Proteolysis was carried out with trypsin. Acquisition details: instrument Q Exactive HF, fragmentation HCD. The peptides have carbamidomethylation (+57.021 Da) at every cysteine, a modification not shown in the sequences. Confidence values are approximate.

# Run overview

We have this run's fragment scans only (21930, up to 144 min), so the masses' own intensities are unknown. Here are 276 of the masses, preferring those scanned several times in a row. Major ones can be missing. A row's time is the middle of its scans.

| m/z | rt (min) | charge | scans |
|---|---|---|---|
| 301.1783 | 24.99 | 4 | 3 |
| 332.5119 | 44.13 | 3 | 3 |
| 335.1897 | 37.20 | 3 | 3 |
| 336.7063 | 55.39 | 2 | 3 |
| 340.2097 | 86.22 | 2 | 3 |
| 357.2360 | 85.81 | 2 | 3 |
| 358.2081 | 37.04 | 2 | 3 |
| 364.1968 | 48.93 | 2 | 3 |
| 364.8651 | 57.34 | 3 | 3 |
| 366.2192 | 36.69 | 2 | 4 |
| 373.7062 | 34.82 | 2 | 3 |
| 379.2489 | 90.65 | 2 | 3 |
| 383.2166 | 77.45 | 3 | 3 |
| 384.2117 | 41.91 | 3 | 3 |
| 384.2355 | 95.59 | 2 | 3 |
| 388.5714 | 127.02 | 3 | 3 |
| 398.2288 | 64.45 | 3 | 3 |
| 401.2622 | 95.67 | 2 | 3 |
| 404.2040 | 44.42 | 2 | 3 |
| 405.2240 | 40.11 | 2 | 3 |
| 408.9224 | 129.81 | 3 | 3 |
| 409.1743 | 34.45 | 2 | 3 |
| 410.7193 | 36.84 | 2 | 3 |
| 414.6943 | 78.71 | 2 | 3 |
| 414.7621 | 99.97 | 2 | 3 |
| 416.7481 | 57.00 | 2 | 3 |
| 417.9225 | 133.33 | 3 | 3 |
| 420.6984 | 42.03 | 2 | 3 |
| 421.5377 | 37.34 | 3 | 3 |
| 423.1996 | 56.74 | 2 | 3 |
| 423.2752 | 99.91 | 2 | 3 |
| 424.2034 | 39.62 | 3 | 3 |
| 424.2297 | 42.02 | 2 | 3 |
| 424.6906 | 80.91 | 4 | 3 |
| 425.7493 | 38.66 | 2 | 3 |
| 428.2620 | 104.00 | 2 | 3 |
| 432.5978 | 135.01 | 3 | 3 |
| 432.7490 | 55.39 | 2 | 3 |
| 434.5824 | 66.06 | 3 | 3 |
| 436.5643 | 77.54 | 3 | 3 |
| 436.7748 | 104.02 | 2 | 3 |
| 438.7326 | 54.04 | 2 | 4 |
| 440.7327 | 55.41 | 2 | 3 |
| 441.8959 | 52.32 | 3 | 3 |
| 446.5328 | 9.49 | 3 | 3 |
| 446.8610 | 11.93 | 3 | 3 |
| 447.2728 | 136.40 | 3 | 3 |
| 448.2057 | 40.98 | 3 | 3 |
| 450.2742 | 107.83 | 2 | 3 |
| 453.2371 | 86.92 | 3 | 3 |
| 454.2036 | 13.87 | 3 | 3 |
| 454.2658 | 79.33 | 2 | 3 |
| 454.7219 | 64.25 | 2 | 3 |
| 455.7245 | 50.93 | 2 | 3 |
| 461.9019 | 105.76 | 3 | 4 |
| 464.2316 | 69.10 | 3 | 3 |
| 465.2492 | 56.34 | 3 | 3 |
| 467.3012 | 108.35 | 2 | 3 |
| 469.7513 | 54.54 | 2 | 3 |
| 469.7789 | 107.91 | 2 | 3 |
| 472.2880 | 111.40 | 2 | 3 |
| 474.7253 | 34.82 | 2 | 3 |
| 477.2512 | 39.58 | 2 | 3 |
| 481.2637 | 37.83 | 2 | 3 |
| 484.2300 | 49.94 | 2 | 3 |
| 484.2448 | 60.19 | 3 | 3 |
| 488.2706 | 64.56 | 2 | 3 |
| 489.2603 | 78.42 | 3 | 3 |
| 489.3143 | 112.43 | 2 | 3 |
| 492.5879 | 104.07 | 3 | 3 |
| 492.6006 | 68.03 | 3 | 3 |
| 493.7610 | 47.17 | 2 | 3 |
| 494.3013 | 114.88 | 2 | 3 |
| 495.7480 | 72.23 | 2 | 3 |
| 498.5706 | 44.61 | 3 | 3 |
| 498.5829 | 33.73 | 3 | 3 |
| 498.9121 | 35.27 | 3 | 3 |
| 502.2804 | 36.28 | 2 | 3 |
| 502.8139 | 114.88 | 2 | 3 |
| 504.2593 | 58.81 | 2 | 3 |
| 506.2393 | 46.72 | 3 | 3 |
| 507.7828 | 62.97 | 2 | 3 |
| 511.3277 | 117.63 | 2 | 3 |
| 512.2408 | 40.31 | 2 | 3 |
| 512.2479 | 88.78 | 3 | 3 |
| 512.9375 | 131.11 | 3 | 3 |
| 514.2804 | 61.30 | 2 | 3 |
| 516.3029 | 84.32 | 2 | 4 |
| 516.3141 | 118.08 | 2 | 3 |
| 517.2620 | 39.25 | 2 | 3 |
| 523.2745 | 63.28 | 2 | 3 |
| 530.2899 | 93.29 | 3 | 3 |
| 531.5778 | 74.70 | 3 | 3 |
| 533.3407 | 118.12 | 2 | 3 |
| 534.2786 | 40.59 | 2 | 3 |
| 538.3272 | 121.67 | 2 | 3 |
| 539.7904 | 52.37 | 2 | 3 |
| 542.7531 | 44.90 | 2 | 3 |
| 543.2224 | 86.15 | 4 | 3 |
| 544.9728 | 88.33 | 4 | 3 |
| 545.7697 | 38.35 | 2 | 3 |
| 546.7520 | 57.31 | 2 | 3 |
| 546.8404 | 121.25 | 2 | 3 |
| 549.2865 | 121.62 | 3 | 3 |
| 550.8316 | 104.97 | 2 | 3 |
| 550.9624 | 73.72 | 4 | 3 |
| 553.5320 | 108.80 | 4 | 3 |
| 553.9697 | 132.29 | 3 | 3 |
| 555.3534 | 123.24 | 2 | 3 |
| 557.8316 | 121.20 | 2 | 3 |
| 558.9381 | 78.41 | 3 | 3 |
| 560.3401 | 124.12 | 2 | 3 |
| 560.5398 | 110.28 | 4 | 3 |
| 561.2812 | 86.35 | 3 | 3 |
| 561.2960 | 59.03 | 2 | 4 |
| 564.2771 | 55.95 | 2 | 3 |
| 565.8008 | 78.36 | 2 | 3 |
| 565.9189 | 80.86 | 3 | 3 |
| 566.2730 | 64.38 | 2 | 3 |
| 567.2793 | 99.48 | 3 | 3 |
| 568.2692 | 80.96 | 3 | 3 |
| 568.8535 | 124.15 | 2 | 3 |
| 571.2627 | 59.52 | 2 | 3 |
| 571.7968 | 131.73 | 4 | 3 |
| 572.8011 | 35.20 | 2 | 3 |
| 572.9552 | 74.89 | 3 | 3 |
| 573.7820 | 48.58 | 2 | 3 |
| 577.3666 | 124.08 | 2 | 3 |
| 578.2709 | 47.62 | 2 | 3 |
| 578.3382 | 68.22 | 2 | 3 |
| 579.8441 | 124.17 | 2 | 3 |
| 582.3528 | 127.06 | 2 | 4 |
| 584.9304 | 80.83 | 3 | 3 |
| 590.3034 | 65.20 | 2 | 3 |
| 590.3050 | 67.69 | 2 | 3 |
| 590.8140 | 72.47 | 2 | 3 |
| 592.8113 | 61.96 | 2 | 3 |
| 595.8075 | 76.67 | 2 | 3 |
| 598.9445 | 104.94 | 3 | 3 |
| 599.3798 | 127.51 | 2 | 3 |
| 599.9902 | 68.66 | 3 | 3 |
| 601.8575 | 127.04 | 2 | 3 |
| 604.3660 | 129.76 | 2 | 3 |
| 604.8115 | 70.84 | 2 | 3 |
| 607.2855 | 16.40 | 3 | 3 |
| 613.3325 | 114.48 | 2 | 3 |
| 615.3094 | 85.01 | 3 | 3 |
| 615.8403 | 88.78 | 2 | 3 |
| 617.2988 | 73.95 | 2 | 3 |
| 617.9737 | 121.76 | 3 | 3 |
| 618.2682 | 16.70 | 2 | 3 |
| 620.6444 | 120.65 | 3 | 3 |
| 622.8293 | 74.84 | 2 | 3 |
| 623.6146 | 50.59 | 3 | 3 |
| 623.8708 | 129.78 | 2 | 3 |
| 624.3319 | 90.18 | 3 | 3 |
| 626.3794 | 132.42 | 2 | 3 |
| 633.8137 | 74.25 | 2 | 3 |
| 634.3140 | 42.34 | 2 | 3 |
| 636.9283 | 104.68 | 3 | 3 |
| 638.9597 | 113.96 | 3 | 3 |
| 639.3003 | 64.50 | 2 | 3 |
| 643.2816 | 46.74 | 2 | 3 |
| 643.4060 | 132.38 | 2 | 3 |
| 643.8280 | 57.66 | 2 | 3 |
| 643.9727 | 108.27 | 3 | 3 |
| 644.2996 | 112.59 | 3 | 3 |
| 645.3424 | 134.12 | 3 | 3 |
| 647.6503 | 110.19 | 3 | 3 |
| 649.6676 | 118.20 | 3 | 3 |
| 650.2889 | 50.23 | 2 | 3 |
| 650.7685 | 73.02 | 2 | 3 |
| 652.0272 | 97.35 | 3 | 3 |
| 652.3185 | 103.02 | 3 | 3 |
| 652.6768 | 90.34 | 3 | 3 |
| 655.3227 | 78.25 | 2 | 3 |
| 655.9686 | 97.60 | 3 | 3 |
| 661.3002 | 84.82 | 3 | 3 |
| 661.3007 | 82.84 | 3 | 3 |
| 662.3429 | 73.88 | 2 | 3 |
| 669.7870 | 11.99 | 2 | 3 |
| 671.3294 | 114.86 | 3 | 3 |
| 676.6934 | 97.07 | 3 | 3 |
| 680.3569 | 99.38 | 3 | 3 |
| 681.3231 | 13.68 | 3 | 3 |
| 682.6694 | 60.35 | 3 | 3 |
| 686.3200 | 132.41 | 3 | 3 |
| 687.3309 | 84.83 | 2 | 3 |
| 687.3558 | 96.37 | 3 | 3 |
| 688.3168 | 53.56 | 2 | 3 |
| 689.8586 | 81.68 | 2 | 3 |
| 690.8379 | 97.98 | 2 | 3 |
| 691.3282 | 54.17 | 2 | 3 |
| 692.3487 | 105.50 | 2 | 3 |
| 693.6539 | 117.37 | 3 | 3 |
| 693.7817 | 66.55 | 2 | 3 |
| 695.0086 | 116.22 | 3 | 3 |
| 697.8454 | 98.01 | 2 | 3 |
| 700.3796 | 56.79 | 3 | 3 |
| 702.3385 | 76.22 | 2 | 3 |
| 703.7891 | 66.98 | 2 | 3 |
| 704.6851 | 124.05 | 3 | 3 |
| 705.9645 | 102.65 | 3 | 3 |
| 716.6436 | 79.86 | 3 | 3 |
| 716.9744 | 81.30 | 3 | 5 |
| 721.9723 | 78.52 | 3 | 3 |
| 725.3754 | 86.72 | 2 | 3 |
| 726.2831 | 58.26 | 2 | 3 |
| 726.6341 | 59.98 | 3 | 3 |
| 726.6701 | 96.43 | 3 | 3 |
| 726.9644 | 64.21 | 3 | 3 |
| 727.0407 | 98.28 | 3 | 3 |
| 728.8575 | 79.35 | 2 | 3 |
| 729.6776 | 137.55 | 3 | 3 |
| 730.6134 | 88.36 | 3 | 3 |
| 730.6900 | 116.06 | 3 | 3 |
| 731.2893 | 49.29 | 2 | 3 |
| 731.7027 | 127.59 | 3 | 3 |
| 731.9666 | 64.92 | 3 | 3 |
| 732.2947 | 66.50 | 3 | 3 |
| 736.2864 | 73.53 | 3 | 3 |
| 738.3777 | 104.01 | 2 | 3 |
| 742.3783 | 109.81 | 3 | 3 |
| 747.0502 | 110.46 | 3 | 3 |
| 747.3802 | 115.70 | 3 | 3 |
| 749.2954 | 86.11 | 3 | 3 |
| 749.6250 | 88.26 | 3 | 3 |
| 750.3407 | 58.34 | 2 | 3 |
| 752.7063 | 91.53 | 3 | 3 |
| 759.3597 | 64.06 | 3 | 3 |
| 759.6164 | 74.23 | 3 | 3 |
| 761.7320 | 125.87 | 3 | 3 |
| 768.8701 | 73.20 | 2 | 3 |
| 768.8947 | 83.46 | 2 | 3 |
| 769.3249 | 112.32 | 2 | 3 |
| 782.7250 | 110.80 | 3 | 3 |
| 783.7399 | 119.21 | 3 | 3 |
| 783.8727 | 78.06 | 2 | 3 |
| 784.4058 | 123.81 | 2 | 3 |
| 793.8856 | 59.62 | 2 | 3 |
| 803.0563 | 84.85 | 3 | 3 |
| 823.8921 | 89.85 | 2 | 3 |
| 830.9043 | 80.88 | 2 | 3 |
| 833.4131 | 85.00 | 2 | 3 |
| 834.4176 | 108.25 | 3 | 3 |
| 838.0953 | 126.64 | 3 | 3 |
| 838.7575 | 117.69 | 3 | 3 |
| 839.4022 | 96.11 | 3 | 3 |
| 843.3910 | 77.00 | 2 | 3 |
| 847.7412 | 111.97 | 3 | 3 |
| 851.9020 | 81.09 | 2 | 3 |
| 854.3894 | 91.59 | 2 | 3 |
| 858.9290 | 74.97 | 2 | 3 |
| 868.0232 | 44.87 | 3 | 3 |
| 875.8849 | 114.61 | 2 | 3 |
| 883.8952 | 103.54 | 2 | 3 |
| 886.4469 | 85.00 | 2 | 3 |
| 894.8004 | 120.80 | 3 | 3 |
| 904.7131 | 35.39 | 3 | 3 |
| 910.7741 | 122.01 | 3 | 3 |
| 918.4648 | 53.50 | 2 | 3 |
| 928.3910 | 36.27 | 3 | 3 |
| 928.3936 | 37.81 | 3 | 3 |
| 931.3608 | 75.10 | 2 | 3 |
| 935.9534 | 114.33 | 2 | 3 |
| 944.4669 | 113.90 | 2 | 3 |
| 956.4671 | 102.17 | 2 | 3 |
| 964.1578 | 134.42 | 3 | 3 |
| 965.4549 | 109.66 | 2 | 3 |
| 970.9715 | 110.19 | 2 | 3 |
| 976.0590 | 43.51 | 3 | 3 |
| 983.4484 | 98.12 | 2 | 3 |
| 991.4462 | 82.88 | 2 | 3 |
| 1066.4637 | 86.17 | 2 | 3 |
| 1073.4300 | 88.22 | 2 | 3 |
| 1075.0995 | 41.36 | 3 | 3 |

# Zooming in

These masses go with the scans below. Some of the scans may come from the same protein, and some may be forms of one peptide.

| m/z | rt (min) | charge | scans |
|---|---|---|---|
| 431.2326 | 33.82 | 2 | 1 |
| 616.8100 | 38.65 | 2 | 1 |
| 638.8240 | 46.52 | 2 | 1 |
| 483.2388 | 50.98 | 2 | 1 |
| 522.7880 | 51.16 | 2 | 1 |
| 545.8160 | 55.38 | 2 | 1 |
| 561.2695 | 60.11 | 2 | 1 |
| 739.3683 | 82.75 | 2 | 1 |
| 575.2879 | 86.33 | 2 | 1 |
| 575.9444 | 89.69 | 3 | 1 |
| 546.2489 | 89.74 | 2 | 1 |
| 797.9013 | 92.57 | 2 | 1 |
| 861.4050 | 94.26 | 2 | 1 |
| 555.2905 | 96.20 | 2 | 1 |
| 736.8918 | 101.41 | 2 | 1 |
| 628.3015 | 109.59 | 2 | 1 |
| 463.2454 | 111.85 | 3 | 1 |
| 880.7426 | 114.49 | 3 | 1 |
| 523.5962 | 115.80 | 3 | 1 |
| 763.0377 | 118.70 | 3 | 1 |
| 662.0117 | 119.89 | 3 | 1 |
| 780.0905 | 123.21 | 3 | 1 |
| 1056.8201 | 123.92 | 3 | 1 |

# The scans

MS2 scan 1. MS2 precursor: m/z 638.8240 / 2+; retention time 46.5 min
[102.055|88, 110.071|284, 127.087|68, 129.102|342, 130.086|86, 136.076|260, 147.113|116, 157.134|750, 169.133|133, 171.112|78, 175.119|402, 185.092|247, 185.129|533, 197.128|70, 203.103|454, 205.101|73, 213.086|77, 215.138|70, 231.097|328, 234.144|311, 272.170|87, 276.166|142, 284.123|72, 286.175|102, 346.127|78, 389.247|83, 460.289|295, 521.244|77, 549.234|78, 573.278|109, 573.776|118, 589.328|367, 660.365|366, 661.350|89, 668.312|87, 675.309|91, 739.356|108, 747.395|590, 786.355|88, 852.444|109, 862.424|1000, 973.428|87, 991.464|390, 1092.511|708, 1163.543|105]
Peak labels: 102.055 [imm. E], 157.134 [a2], 175.119 [y1], 185.129 [b2], 197.128 [IT-H2O internal], 203.103 [TE-CO internal], 213.086 [TE-H2O internal], 215.138 [IT internal], 231.097 [TE internal], 276.166 [y2], 286.175 [b3], 389.247 [y3], 460.289 [y4], 573.278 [y11-H2O++], 573.776 [y11-H2O++ iso1], 589.328 [y5], 660.365 [y6], 747.395 [y7], 862.424 [y8], 991.464 [y9], 1092.511 [y10], 1163.543 [y11]
Best candidate: LATEDSAEAITR
How sure: 99%
Lower-ranked matches: none found

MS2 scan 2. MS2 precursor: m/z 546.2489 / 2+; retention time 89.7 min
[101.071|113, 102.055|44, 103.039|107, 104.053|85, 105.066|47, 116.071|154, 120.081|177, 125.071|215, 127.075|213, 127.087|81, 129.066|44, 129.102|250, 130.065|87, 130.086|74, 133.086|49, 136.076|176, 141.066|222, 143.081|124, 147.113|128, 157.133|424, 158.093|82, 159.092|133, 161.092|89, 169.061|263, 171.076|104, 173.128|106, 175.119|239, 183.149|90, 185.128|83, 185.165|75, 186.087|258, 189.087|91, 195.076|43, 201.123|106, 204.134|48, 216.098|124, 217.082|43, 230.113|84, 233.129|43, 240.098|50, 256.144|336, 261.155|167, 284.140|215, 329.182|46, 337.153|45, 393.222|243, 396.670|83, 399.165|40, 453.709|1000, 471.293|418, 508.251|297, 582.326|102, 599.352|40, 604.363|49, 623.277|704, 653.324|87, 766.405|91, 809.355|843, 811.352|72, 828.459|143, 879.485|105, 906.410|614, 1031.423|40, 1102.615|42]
Peak labels: 120.081 [imm. F], 158.093 [a2], 159.092 [imm. W], 169.061 [b2-NH3], 175.119 [y1], 186.087 [b2], 256.144 [PW-CO internal], 284.140 [PW internal], 393.222 [y3], 396.670 [y6-NH3++], 399.165 [PWD internal], 453.709 [y7++], 508.251 [y4], 623.277 [y5], 809.355 [y6], 906.410 [y7]
Best candidate: ANPWDDFAR
How sure: 99%
Lower-ranked matches: none found

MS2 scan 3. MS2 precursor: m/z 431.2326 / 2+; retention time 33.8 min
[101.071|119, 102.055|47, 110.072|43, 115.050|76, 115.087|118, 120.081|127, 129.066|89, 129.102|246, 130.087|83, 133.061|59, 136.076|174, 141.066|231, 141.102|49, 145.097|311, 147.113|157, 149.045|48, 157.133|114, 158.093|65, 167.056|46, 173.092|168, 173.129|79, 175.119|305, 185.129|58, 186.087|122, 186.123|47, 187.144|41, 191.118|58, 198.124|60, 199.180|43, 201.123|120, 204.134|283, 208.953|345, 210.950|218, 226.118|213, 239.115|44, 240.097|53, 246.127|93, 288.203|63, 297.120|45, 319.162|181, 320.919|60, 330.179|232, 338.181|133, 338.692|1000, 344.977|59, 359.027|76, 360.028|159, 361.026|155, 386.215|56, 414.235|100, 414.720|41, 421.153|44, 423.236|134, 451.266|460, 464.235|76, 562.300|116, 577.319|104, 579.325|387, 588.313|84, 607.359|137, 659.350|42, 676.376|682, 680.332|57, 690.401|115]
Peak labels: 101.071 [imm. Q], 115.050 [b2], 129.066 [GA internal], 136.076 [imm. Y], 158.093 [a3], 175.119 [y1], 186.087 [b3], 198.124 [PQ-CO internal], 226.118 [PQ internal], 330.179 [y5-NH3++], 338.181 [y2], 338.692 [y5++], 451.266 [y3], 562.300 [y4-NH3], 579.325 [y4], 659.350 [y5-NH3], 676.376 [y5]
Best candidate: GGAPQIYR
How sure: 99%
Lower-ranked matches: none found

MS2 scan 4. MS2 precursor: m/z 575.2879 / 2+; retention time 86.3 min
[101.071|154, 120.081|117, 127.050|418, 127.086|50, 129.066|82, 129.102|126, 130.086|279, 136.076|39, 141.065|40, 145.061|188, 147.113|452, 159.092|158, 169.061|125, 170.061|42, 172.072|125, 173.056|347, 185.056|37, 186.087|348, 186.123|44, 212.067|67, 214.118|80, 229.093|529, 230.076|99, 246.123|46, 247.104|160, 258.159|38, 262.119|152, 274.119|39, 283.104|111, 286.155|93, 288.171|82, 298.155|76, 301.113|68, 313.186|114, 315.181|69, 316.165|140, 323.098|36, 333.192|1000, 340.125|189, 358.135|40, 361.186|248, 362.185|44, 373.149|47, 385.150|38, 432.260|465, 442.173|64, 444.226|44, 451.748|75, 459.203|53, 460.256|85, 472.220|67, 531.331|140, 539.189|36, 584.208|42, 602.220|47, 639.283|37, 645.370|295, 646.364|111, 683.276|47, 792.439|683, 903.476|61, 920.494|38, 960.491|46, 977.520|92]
Peak labels: 101.071 [imm. Q], 120.081 [imm. F], 129.102 [y1-H2O], 130.086 [y1-NH3], 145.061 [a2], 147.113 [y1], 159.092 [imm. W], 173.056 [b2], 186.087 [GQ internal], 186.123 [NV-CO internal], 212.067 [b3-H2O], 214.118 [NV internal], 230.076 [b3], 258.159 [VW-CO internal], 262.119 [FN internal], 286.155 [VW internal], 301.113 [DGQ internal], 313.186 [NVV internal], 315.181 [y2-H2O], 316.165 [y2-NH3], 333.192 [y2], 340.125 [b4-H2O], 358.135 [b4], 361.186 [FNV internal], 432.260 [y3], 460.256 [FNVV internal], 531.331 [y4], 602.220 [b6-NH3], 645.370 [y5], 792.439 [y6], 903.476 [y7-NH3], 920.494 [y7], 960.491 [y8-NH3], 977.520 [y8]
Best candidate: GDGQFNVVWK
How sure: 99%
Lower-ranked matches: none found

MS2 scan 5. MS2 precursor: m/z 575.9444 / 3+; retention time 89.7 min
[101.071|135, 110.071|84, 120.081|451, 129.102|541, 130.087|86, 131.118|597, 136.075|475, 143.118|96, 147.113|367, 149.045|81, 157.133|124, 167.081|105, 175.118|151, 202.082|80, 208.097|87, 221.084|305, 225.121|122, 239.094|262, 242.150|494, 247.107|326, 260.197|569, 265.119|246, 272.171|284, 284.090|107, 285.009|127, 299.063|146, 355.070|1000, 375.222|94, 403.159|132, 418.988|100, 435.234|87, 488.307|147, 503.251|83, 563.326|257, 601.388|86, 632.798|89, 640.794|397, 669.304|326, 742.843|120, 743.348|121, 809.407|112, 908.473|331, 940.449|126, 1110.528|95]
Peak labels: 101.071 [imm. Q], 120.081 [imm. F], 136.075 [imm. Y], 175.118 [y1], 225.121 [b2-NH3], 242.150 [b2], 272.171 [y2], 435.234 [y3], 563.326 [y4], 640.794 [y10++], 669.304 [y11++], 742.843 [y12++], 743.348 [y12++ iso1], 940.449 [y7]
Best candidate: LQFGPNEDFDKYPR
How sure: 99%
Lower-ranked matches: none found

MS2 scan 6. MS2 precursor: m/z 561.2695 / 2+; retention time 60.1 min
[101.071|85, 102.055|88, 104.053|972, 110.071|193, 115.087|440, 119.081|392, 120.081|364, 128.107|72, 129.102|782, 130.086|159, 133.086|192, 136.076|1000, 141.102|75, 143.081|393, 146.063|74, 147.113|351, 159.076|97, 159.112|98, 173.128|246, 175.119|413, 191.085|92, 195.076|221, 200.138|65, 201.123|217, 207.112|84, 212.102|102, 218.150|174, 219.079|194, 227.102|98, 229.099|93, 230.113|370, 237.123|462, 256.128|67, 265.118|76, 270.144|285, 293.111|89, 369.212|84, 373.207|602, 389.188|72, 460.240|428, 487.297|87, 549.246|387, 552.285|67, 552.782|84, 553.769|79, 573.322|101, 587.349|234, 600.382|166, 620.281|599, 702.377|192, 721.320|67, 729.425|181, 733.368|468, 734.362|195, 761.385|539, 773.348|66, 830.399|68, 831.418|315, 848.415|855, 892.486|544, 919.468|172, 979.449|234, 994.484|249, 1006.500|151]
Peak labels: 102.055 [imm. E], 104.053 [imm. M], 115.087 [a2], 129.102 [y1-H2O], 130.086 [y1-NH3], 143.081 [b2], 147.113 [y1], 373.207 [y3], 460.240 [y4], 573.322 [y5], 761.385 [y7], 830.399 [y8-H2O], 848.415 [y8], 979.449 [y9]
Best candidate: AAMSGMLSPEK
How sure: 99%
Lower-ranked matches: none found
Apparently also in the isolation window: TQYELIAQR (2+, m/z 561.30): 175.119 [y1], 230.113 [b2], 487.297 [y4], 600.382 [y5], 729.425 [y6], 892.486 [y7]

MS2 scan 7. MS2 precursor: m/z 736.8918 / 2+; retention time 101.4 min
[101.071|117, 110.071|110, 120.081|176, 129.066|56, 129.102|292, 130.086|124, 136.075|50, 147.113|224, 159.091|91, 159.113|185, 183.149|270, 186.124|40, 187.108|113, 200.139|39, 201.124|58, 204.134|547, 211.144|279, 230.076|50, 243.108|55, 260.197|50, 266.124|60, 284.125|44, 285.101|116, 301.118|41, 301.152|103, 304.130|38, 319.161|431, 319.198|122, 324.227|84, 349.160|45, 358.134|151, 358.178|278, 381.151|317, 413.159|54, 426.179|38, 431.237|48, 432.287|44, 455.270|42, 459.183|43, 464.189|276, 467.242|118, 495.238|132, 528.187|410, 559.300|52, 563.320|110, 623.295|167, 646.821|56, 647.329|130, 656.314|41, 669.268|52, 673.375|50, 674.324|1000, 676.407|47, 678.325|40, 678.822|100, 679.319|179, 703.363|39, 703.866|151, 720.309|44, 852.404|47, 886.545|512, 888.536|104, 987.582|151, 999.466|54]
Peak labels: 101.071 [a2], 129.066 [b2], 129.102 [y1-H2O], 130.086 [y1-NH3], 147.113 [y1], 200.139 [y2-H2O], 201.124 [y2-NH3], 243.108 [b3], 319.198 [y3], 358.134 [b4], 432.287 [y4], 563.320 [y5], 676.407 [y6], 886.545 [y8], 987.582 [y9]
Best candidate: GANDQTPIIMLTAK
How sure: 99%
Lower-ranked matches: none found

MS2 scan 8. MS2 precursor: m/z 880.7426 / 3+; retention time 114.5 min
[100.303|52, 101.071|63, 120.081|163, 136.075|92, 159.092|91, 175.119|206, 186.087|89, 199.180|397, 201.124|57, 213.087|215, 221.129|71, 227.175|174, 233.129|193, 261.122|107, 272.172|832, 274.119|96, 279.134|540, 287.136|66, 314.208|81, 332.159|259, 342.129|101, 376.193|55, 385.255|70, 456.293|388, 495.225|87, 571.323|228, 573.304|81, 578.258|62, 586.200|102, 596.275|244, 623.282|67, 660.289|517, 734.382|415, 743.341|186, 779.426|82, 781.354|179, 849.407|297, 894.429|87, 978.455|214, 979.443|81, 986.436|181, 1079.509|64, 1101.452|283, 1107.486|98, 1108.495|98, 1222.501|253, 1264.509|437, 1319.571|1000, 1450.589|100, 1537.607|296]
Peak labels: 101.071 [a2], 136.075 [imm. Y], 175.119 [y1], 186.087 [GQ internal], 213.087 [PD internal], 233.129 [PY-CO internal], 261.122 [PY internal], 272.172 [y2], 332.159 [PYA internal], 342.129 [PDE internal], 385.255 [y3], 456.293 [y4], 495.225 [PYAY internal], 571.323 [y5], 573.304 [b6], 586.200 [PDEED internal], 660.289 [y11++], 734.382 [y6], 849.407 [y7], 978.455 [y8], 1107.486 [y9], 1108.495 [y9 iso1], 1222.501 [y10], 1319.571 [y11]
Best candidate: GALPYAYTAN[+0.9840]LGQPDEEDYDAIPR
How sure: 70%
Lower-ranked matches: GALPYAYTANLGQ[+0.9840]PDEEDYDAIPR, 15%; GALPYAYTANLGQPDEEDYDAIPR isolated at M+1, 5%
A deamidated peptide is hard to tell from a heavier isotope of the unmodified one.

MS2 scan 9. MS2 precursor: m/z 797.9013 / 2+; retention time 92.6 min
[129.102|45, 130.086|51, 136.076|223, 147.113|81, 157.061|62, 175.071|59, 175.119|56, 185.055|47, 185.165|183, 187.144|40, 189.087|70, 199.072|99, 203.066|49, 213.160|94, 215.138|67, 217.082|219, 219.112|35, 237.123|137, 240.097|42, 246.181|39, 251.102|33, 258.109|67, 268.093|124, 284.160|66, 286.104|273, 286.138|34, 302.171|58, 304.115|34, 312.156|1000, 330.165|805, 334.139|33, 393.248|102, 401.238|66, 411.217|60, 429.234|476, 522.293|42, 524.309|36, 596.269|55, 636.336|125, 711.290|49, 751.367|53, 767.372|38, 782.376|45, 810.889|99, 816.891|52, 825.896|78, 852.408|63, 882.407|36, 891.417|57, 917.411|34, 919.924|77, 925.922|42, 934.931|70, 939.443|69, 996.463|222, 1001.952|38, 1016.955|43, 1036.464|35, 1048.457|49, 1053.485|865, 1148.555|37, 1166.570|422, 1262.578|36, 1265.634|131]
Peak labels: none
Best candidate: none found

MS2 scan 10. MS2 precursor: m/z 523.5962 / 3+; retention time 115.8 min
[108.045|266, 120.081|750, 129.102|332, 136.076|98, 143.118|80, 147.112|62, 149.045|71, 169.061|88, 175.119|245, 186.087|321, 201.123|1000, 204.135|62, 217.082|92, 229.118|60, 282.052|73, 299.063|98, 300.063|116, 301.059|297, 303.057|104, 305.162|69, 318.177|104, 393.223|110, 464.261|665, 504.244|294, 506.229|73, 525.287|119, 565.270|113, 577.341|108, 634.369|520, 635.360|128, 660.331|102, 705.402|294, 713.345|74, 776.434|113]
Peak labels: 120.081 [imm. F], 136.076 [imm. Y], 169.061 [b2-NH3], 175.119 [y1], 186.087 [b2], 201.123 [SL internal], 217.082 [ES internal], 305.162 [y2-NH3], 393.223 [y3], 464.261 [y4], 577.341 [y5], 634.369 [y6], 705.402 [y7], 776.434 [y8]
Best candidate: GQYDESLAAGIAAFR
How sure: 99%
Lower-ranked matches: none found

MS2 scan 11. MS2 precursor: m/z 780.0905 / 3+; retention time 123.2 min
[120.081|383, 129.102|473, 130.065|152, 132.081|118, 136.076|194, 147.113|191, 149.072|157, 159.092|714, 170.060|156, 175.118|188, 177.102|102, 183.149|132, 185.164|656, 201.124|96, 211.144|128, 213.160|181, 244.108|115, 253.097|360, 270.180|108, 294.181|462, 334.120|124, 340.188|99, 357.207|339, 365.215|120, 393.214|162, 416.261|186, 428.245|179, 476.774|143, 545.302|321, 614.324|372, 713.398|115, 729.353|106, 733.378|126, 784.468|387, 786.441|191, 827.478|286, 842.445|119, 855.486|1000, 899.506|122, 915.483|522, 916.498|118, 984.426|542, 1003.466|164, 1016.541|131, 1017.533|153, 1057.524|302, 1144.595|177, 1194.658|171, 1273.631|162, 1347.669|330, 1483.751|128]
Peak labels: 120.081 [imm. F], 175.118 [y1], 340.188 [PLE internal], 357.207 [b6++], 416.261 [y3], 428.245 [b8++], 476.774 [b9++], 545.302 [y4], 713.398 [b6], 733.378 [y12-H2O++], 786.441 [y6], 855.486 [b8], 915.483 [y7], 1016.541 [y8], 1017.533 [b18-NH3++], 1144.595 [y9], 1194.658 [b11], 1273.631 [y10], 1483.751 [y12]
Best candidate: RFPQLAAAPLEQTEQLEQLR
How sure: 99%
Lower-ranked matches: none found

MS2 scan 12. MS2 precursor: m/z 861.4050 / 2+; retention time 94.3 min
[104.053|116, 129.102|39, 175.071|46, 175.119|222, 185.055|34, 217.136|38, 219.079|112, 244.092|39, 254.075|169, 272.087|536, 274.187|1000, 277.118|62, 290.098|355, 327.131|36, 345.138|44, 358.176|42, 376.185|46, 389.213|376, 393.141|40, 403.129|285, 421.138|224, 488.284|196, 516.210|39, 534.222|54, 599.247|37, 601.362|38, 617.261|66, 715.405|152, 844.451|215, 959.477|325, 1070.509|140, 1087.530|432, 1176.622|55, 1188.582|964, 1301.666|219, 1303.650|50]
Peak labels: 104.053 [imm. M], 175.071 [a2], 175.119 [y1], 185.055 [b2-H2O], 219.079 [SM internal], 244.092 [QD internal], 272.087 [b3-H2O], 274.187 [y2], 290.098 [b3], 327.131 [TQD-H2O internal], 345.138 [TQD internal], 389.213 [y3], 393.141 [a4], 403.129 [b4-H2O], 421.138 [b4], 488.284 [y4], 516.210 [b5-H2O], 534.222 [b5], 601.362 [y5], 617.261 [b6-H2O], 715.405 [y6], 844.451 [y7], 959.477 [y8], 1070.509 [y9-NH3], 1087.530 [y9], 1188.582 [y10], 1301.666 [y11]
Best candidate: DSSMLTQDENIVDVR
How sure: 99%
Lower-ranked matches: none found

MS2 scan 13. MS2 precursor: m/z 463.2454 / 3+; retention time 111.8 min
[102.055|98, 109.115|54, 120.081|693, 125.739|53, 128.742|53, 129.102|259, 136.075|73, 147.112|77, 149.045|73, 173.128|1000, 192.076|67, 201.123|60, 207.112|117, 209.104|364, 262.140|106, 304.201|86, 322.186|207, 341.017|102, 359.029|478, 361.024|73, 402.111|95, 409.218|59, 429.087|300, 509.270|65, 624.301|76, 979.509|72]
Peak labels: 102.055 [imm. E], 120.081 [imm. F], 129.102 [y1-H2O], 147.112 [y1], 173.128 [a2], 201.123 [b2], 209.104 [AH internal], 322.186 [LAH internal], 409.218 [b4], 509.270 [y4], 624.301 [y5], 979.509 [y8]
Best candidate: SLAHLLEDSFQK
How sure: 90%
Lower-ranked matches: none found

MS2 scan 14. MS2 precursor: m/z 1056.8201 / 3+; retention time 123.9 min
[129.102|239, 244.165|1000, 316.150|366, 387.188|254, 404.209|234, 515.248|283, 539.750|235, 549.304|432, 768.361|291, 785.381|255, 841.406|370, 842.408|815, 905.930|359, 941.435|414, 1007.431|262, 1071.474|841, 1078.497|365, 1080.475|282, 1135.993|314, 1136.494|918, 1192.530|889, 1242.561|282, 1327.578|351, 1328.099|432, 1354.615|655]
Peak labels: 129.102 [y1-H2O], 244.165 [y2], 316.150 [b3], 387.188 [b4], 515.248 [b5], 539.750 [y10++], 549.304 [y5], 768.361 [b8-NH3], 785.381 [b8], 841.406 [y15++], 905.930 [y16++], 941.435 [y9], 1071.474 [y19++], 1078.497 [y10], 1135.993 [y20++], 1192.530 [y21++]
Best candidate: LSDAQGNVIEESDEPMVYLHGGYDGTFPK
How sure: 90%
Lower-ranked matches: none found

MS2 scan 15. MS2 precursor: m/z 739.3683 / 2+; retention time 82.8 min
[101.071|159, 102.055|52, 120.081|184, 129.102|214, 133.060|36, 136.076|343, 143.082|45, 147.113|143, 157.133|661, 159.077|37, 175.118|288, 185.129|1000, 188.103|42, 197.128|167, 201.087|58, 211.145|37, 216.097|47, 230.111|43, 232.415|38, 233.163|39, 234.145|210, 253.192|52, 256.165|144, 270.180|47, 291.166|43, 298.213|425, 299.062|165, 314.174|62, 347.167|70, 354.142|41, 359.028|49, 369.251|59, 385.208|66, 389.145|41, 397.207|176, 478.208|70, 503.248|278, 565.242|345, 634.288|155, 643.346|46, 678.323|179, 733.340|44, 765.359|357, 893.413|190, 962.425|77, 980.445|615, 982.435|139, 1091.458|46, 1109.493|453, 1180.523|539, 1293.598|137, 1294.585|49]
Peak labels: 101.071 [imm. Q], 102.055 [imm. E], 157.133 [a2], 175.118 [y1], 185.129 [b2], 188.103 [SQ-CO internal], 201.087 [AE internal], 216.097 [SQ internal], 298.213 [b3], 314.174 [LAE internal], 347.167 [y3], 369.251 [b4], 478.208 [y4], 565.242 [y5], 678.323 [y6], 765.359 [y7], 893.413 [y8], 962.425 [y9-H2O], 980.445 [y9], 1109.493 [y10], 1180.523 [y11], 1293.598 [y12]
Best candidate: ALLAESQSLSMGDR
How sure: 99%
Lower-ranked matches: none found

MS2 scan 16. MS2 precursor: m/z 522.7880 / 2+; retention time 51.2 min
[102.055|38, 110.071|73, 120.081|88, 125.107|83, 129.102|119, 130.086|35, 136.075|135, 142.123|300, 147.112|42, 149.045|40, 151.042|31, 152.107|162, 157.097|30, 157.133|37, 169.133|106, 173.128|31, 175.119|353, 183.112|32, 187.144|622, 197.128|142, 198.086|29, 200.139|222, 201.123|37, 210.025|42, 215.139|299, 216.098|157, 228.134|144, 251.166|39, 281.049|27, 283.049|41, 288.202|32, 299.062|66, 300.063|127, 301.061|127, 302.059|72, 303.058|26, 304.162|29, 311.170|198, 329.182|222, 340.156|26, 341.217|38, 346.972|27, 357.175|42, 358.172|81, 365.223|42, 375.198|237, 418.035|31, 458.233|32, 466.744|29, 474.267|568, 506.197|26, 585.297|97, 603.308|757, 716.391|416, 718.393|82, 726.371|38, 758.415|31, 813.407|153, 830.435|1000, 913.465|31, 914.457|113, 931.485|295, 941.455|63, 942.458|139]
Peak labels: 102.055 [imm. E], 175.119 [y1], 187.144 [a2], 197.128 [b2-H2O], 198.086 [TN-H2O internal], 200.139 [NL-CO internal], 215.139 [b2], 216.098 [TN internal], 228.134 [NL internal], 304.162 [y2], 311.170 [b3-H2O], 329.182 [b3], 357.175 [NLE internal], 358.172 [y3-NH3], 375.198 [y3], 474.267 [y4], 585.297 [y5-H2O], 603.308 [y5], 716.391 [y6], 813.407 [y7-NH3], 830.435 [y7], 913.465 [y8-H2O], 914.457 [y8-NH3], 931.485 [y8]
Best candidate: LTNLEVAER
How sure: 99%
Lower-ranked matches: none found

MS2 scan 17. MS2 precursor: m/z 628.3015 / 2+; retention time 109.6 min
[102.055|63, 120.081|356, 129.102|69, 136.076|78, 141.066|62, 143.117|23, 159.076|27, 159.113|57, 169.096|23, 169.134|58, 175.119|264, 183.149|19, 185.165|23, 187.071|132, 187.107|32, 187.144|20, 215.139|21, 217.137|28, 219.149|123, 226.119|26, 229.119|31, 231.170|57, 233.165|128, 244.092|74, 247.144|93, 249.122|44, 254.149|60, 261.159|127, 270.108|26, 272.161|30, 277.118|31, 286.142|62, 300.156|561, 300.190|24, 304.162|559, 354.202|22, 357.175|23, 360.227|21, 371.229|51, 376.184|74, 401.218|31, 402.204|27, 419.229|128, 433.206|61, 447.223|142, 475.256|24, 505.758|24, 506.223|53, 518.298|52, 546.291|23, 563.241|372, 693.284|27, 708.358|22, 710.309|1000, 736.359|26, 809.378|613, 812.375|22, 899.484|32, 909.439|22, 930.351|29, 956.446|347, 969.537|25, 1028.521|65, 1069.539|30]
Peak labels: 102.055 [imm. E], 120.081 [imm. F], 159.076 [a2], 175.119 [y1], 187.071 [b2], 219.149 [FV-CO internal], 229.119 [DL internal], 233.165 [LF-CO internal], 247.144 [FV internal], 261.159 [LF internal], 272.161 [a3], 300.156 [b3], 304.162 [y2], 360.227 [LFV internal], 376.184 [DLF internal], 419.229 [a4], 447.223 [b4], 475.256 [DLFV internal], 506.223 [y4], 518.298 [a5], 546.291 [b5], 563.241 [y5], 693.284 [y6-NH3], 710.309 [y6], 809.378 [y7], 956.446 [y8], 1069.539 [y9]
Best candidate: ADLFVFGSDER
How sure: 99%
Lower-ranked matches: none found

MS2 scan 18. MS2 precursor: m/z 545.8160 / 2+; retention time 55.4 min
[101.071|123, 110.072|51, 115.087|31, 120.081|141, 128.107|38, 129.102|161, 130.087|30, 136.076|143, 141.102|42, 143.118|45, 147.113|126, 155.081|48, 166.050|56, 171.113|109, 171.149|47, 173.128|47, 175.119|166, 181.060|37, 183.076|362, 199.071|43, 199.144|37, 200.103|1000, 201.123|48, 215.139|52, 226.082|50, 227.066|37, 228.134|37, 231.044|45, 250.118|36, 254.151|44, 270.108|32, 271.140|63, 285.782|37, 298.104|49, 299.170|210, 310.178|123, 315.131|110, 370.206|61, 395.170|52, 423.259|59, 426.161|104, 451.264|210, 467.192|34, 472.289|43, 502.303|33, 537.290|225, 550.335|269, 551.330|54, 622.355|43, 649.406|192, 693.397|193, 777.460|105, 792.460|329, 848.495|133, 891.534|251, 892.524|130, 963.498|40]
Peak labels: 101.071 [imm. Q], 129.102 [y1-H2O], 130.087 [y1-NH3], 136.076 [imm. Y], 143.118 [VA-CO internal], 147.113 [y1], 171.113 [VA internal], 171.149 [VV-CO internal], 183.076 [b2-NH3], 199.144 [VV internal], 200.103 [b2], 228.134 [QV internal], 271.140 [AAQ internal], 299.170 [b3], 310.178 [y2], 370.206 [VAAQ internal], 423.259 [y3], 451.264 [b5-H2O], 622.355 [y5], 693.397 [y6], 792.460 [y7], 891.534 [y8]
Best candidate: AQVVAAQIYK
How sure: 99%
Lower-ranked matches: none found

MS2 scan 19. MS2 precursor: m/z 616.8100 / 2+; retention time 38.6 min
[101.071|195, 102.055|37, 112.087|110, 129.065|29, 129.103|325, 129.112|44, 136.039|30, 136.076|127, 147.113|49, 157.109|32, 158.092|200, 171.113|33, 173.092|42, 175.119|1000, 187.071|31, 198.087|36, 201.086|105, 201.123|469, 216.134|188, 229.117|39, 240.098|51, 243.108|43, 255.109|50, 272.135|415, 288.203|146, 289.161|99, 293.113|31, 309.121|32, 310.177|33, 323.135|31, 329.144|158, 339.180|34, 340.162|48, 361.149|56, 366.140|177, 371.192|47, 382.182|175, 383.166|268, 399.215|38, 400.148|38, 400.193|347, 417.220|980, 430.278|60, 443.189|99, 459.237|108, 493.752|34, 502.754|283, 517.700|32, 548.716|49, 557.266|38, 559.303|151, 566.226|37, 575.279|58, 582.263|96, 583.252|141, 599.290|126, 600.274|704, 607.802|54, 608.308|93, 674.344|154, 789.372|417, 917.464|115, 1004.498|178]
Peak labels: 102.055 [imm. E], 112.087 [imm. R-NH3], 129.112 [imm. R], 157.109 [y1-H2O], 158.092 [y1-NH3], 175.119 [y1], 201.123 [a2], 229.117 [b2], 288.203 [y2], 329.144 [b6-NH3++], 430.278 [y4], 459.237 [y8++], 493.752 [y9-H2O++], 502.754 [y9++], 559.303 [y10++], 607.802 [precursor-H2O++], 674.344 [y6], 789.372 [y7], 917.464 [y8], 1004.498 [y9]
Best candidate: DLSKDDEAALR
How sure: 99%
Lower-ranked matches: none found

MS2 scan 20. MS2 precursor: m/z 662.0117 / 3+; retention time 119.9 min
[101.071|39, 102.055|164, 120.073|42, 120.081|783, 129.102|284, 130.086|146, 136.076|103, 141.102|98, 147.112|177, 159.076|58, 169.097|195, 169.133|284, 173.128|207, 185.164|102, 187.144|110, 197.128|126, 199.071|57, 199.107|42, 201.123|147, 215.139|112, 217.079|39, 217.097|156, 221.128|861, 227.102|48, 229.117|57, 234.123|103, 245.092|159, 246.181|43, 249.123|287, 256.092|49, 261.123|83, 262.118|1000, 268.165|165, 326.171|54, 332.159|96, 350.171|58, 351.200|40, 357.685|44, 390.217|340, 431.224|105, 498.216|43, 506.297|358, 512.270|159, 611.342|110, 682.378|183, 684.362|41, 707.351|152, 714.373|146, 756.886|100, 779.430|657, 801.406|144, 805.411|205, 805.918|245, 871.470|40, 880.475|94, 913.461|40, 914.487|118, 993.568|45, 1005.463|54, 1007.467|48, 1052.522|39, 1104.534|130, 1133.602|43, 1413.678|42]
Peak labels: 101.071 [imm. Q], 102.055 [imm. E], 120.081 [imm. F], 129.102 [y1-H2O], 130.086 [y1-NH3], 136.076 [imm. Y], 147.112 [y1], 234.123 [a2], 245.092 [b2-NH3], 246.181 [y2], 262.118 [b2], 268.165 [PVA internal], 498.216 [PVADD internal], 506.297 [y4], 707.351 [y12++], 756.886 [y13++], 805.411 [y14++], 805.918 [y14++ iso1], 871.470 [y7]
Best candidate: FNIPVADDQLEHVPYVK
How sure: 99%
Lower-ranked matches: none found
Apparently also in the isolation window: TFTVTEKPEVIDASELTPAVTTYK (4+, m/z 660.85): 249.123 [b2], 350.171 [b3], 512.270 [y4], 611.342 [y5], 682.378 [y6], 779.430 [y7], 880.475 [y8]

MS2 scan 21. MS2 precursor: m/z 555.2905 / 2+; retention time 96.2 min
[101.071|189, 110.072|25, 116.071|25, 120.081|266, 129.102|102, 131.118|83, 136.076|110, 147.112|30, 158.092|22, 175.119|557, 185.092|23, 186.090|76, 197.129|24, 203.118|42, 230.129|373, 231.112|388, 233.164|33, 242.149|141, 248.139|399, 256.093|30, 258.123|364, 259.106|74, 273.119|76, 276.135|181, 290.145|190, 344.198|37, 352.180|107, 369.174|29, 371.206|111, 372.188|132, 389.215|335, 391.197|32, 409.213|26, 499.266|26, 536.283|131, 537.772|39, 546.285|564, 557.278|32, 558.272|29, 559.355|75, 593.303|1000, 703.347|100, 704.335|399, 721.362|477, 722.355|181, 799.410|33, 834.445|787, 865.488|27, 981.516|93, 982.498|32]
Peak labels: 101.071 [a1], 120.081 [imm. F], 158.092 [y1-NH3], 175.119 [y1], 242.149 [LQ internal], 248.139 [a2], 258.123 [b2-H2O], 259.106 [b2-NH3], 273.119 [y2-NH3], 276.135 [b2], 290.145 [y2], 352.180 [y6-H2O++], 371.206 [b3-H2O], 372.188 [b3-NH3], 389.215 [b3], 409.213 [y7-NH3++], 499.266 [b4-H2O], 536.283 [y4], 546.285 [precursor-H2O++], 557.278 [b5-NH3], 593.303 [y5], 703.347 [b6-H2O], 704.335 [b6-NH3], 721.362 [b6], 834.445 [y7], 981.516 [y8]
Best candidate: QFLQGFVDR
How sure: 99%
Lower-ranked matches: none found

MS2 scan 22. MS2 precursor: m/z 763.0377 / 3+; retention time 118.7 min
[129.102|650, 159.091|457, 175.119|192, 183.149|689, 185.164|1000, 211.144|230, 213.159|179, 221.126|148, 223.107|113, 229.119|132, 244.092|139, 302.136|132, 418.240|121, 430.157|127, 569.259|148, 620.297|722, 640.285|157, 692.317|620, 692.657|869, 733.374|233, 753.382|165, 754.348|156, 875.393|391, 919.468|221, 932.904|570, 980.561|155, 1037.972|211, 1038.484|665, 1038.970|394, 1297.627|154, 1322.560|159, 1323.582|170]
Peak labels: 159.091 [imm. W], 175.119 [y1], 183.149 [LP-CO internal], 185.164 [a2], 211.144 [LP internal], 213.159 [b2], 244.092 [EN internal], 302.136 [y5-NH3++], 418.240 [y3], 430.157 [ENDA internal], 620.297 [y5], 692.317 [y17+++], 692.657 [y17+++ iso1], 733.374 [y6], 919.468 [y7], 932.904 [y15++], 1037.972 [y17++], 1322.560 [y10]
Best candidate: VLPLENDAINECWLSDKDR
How sure: 90%
Lower-ranked matches: none found

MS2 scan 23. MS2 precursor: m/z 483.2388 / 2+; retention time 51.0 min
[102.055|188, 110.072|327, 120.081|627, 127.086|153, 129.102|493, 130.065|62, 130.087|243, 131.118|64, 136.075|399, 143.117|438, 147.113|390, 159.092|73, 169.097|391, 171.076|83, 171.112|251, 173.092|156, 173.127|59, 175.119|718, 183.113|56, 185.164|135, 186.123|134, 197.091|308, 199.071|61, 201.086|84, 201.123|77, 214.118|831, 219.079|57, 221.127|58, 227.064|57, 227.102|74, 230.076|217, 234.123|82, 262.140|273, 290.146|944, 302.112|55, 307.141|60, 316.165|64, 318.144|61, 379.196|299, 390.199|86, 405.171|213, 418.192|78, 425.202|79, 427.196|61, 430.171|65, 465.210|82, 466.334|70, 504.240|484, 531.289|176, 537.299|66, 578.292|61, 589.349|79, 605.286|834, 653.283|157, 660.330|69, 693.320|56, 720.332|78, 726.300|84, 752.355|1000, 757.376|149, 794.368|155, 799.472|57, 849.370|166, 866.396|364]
Peak labels: 120.081 [imm. F], 173.127 [TV-CO internal], 175.119 [y1], 183.113 [TV-H2O internal], 186.123 [a2], 197.091 [b2-NH3], 201.123 [TV internal], 214.118 [b2], 290.146 [y2], 405.171 [y3], 504.240 [y4], 605.286 [y5], 752.355 [y6], 849.370 [y7-NH3], 866.396 [y7]
Best candidate: VNFTVDDR
How sure: 99%
Lower-ranked matches: none found

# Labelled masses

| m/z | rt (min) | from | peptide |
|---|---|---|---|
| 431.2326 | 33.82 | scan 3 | GGAPQIYR |
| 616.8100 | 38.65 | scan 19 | DLSKDDEAALR |
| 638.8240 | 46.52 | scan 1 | LATEDSAEAITR |
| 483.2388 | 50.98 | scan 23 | VNFTVDDR |
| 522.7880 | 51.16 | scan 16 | LTNLEVAER |
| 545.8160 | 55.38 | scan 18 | AQVVAAQIYK |
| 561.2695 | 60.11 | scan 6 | AAMSGMLSPEK |
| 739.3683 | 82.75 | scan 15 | ALLAESQSLSMGDR |
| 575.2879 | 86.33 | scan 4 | GDGQFNVVWK |
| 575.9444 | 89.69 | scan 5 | LQFGPNEDFDKYPR |
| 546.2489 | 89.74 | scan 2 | ANPWDDFAR |
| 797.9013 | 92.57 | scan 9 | unassigned |
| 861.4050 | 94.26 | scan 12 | DSSMLTQDENIVDVR |
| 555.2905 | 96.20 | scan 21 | QFLQGFVDR |
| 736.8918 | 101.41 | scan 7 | GANDQTPIIMLTAK |
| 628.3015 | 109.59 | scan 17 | ADLFVFGSDER |
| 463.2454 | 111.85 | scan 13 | SLAHLLEDSFQK |
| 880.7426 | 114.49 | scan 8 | GALPYAYTAN[+0.9840]LGQPDEEDYDAIPR (uncertain) |
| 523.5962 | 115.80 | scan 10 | GQYDESLAAGIAAFR |
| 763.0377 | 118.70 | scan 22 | VLPLENDAINECWLSDKDR |
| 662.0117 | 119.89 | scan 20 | FNIPVADDQLEHVPYVK |
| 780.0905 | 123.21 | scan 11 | RFPQLAAAPLEQTEQLEQLR |
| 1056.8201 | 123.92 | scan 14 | LSDAQGNVIEESDEPMVYLHGGYDGTFPK |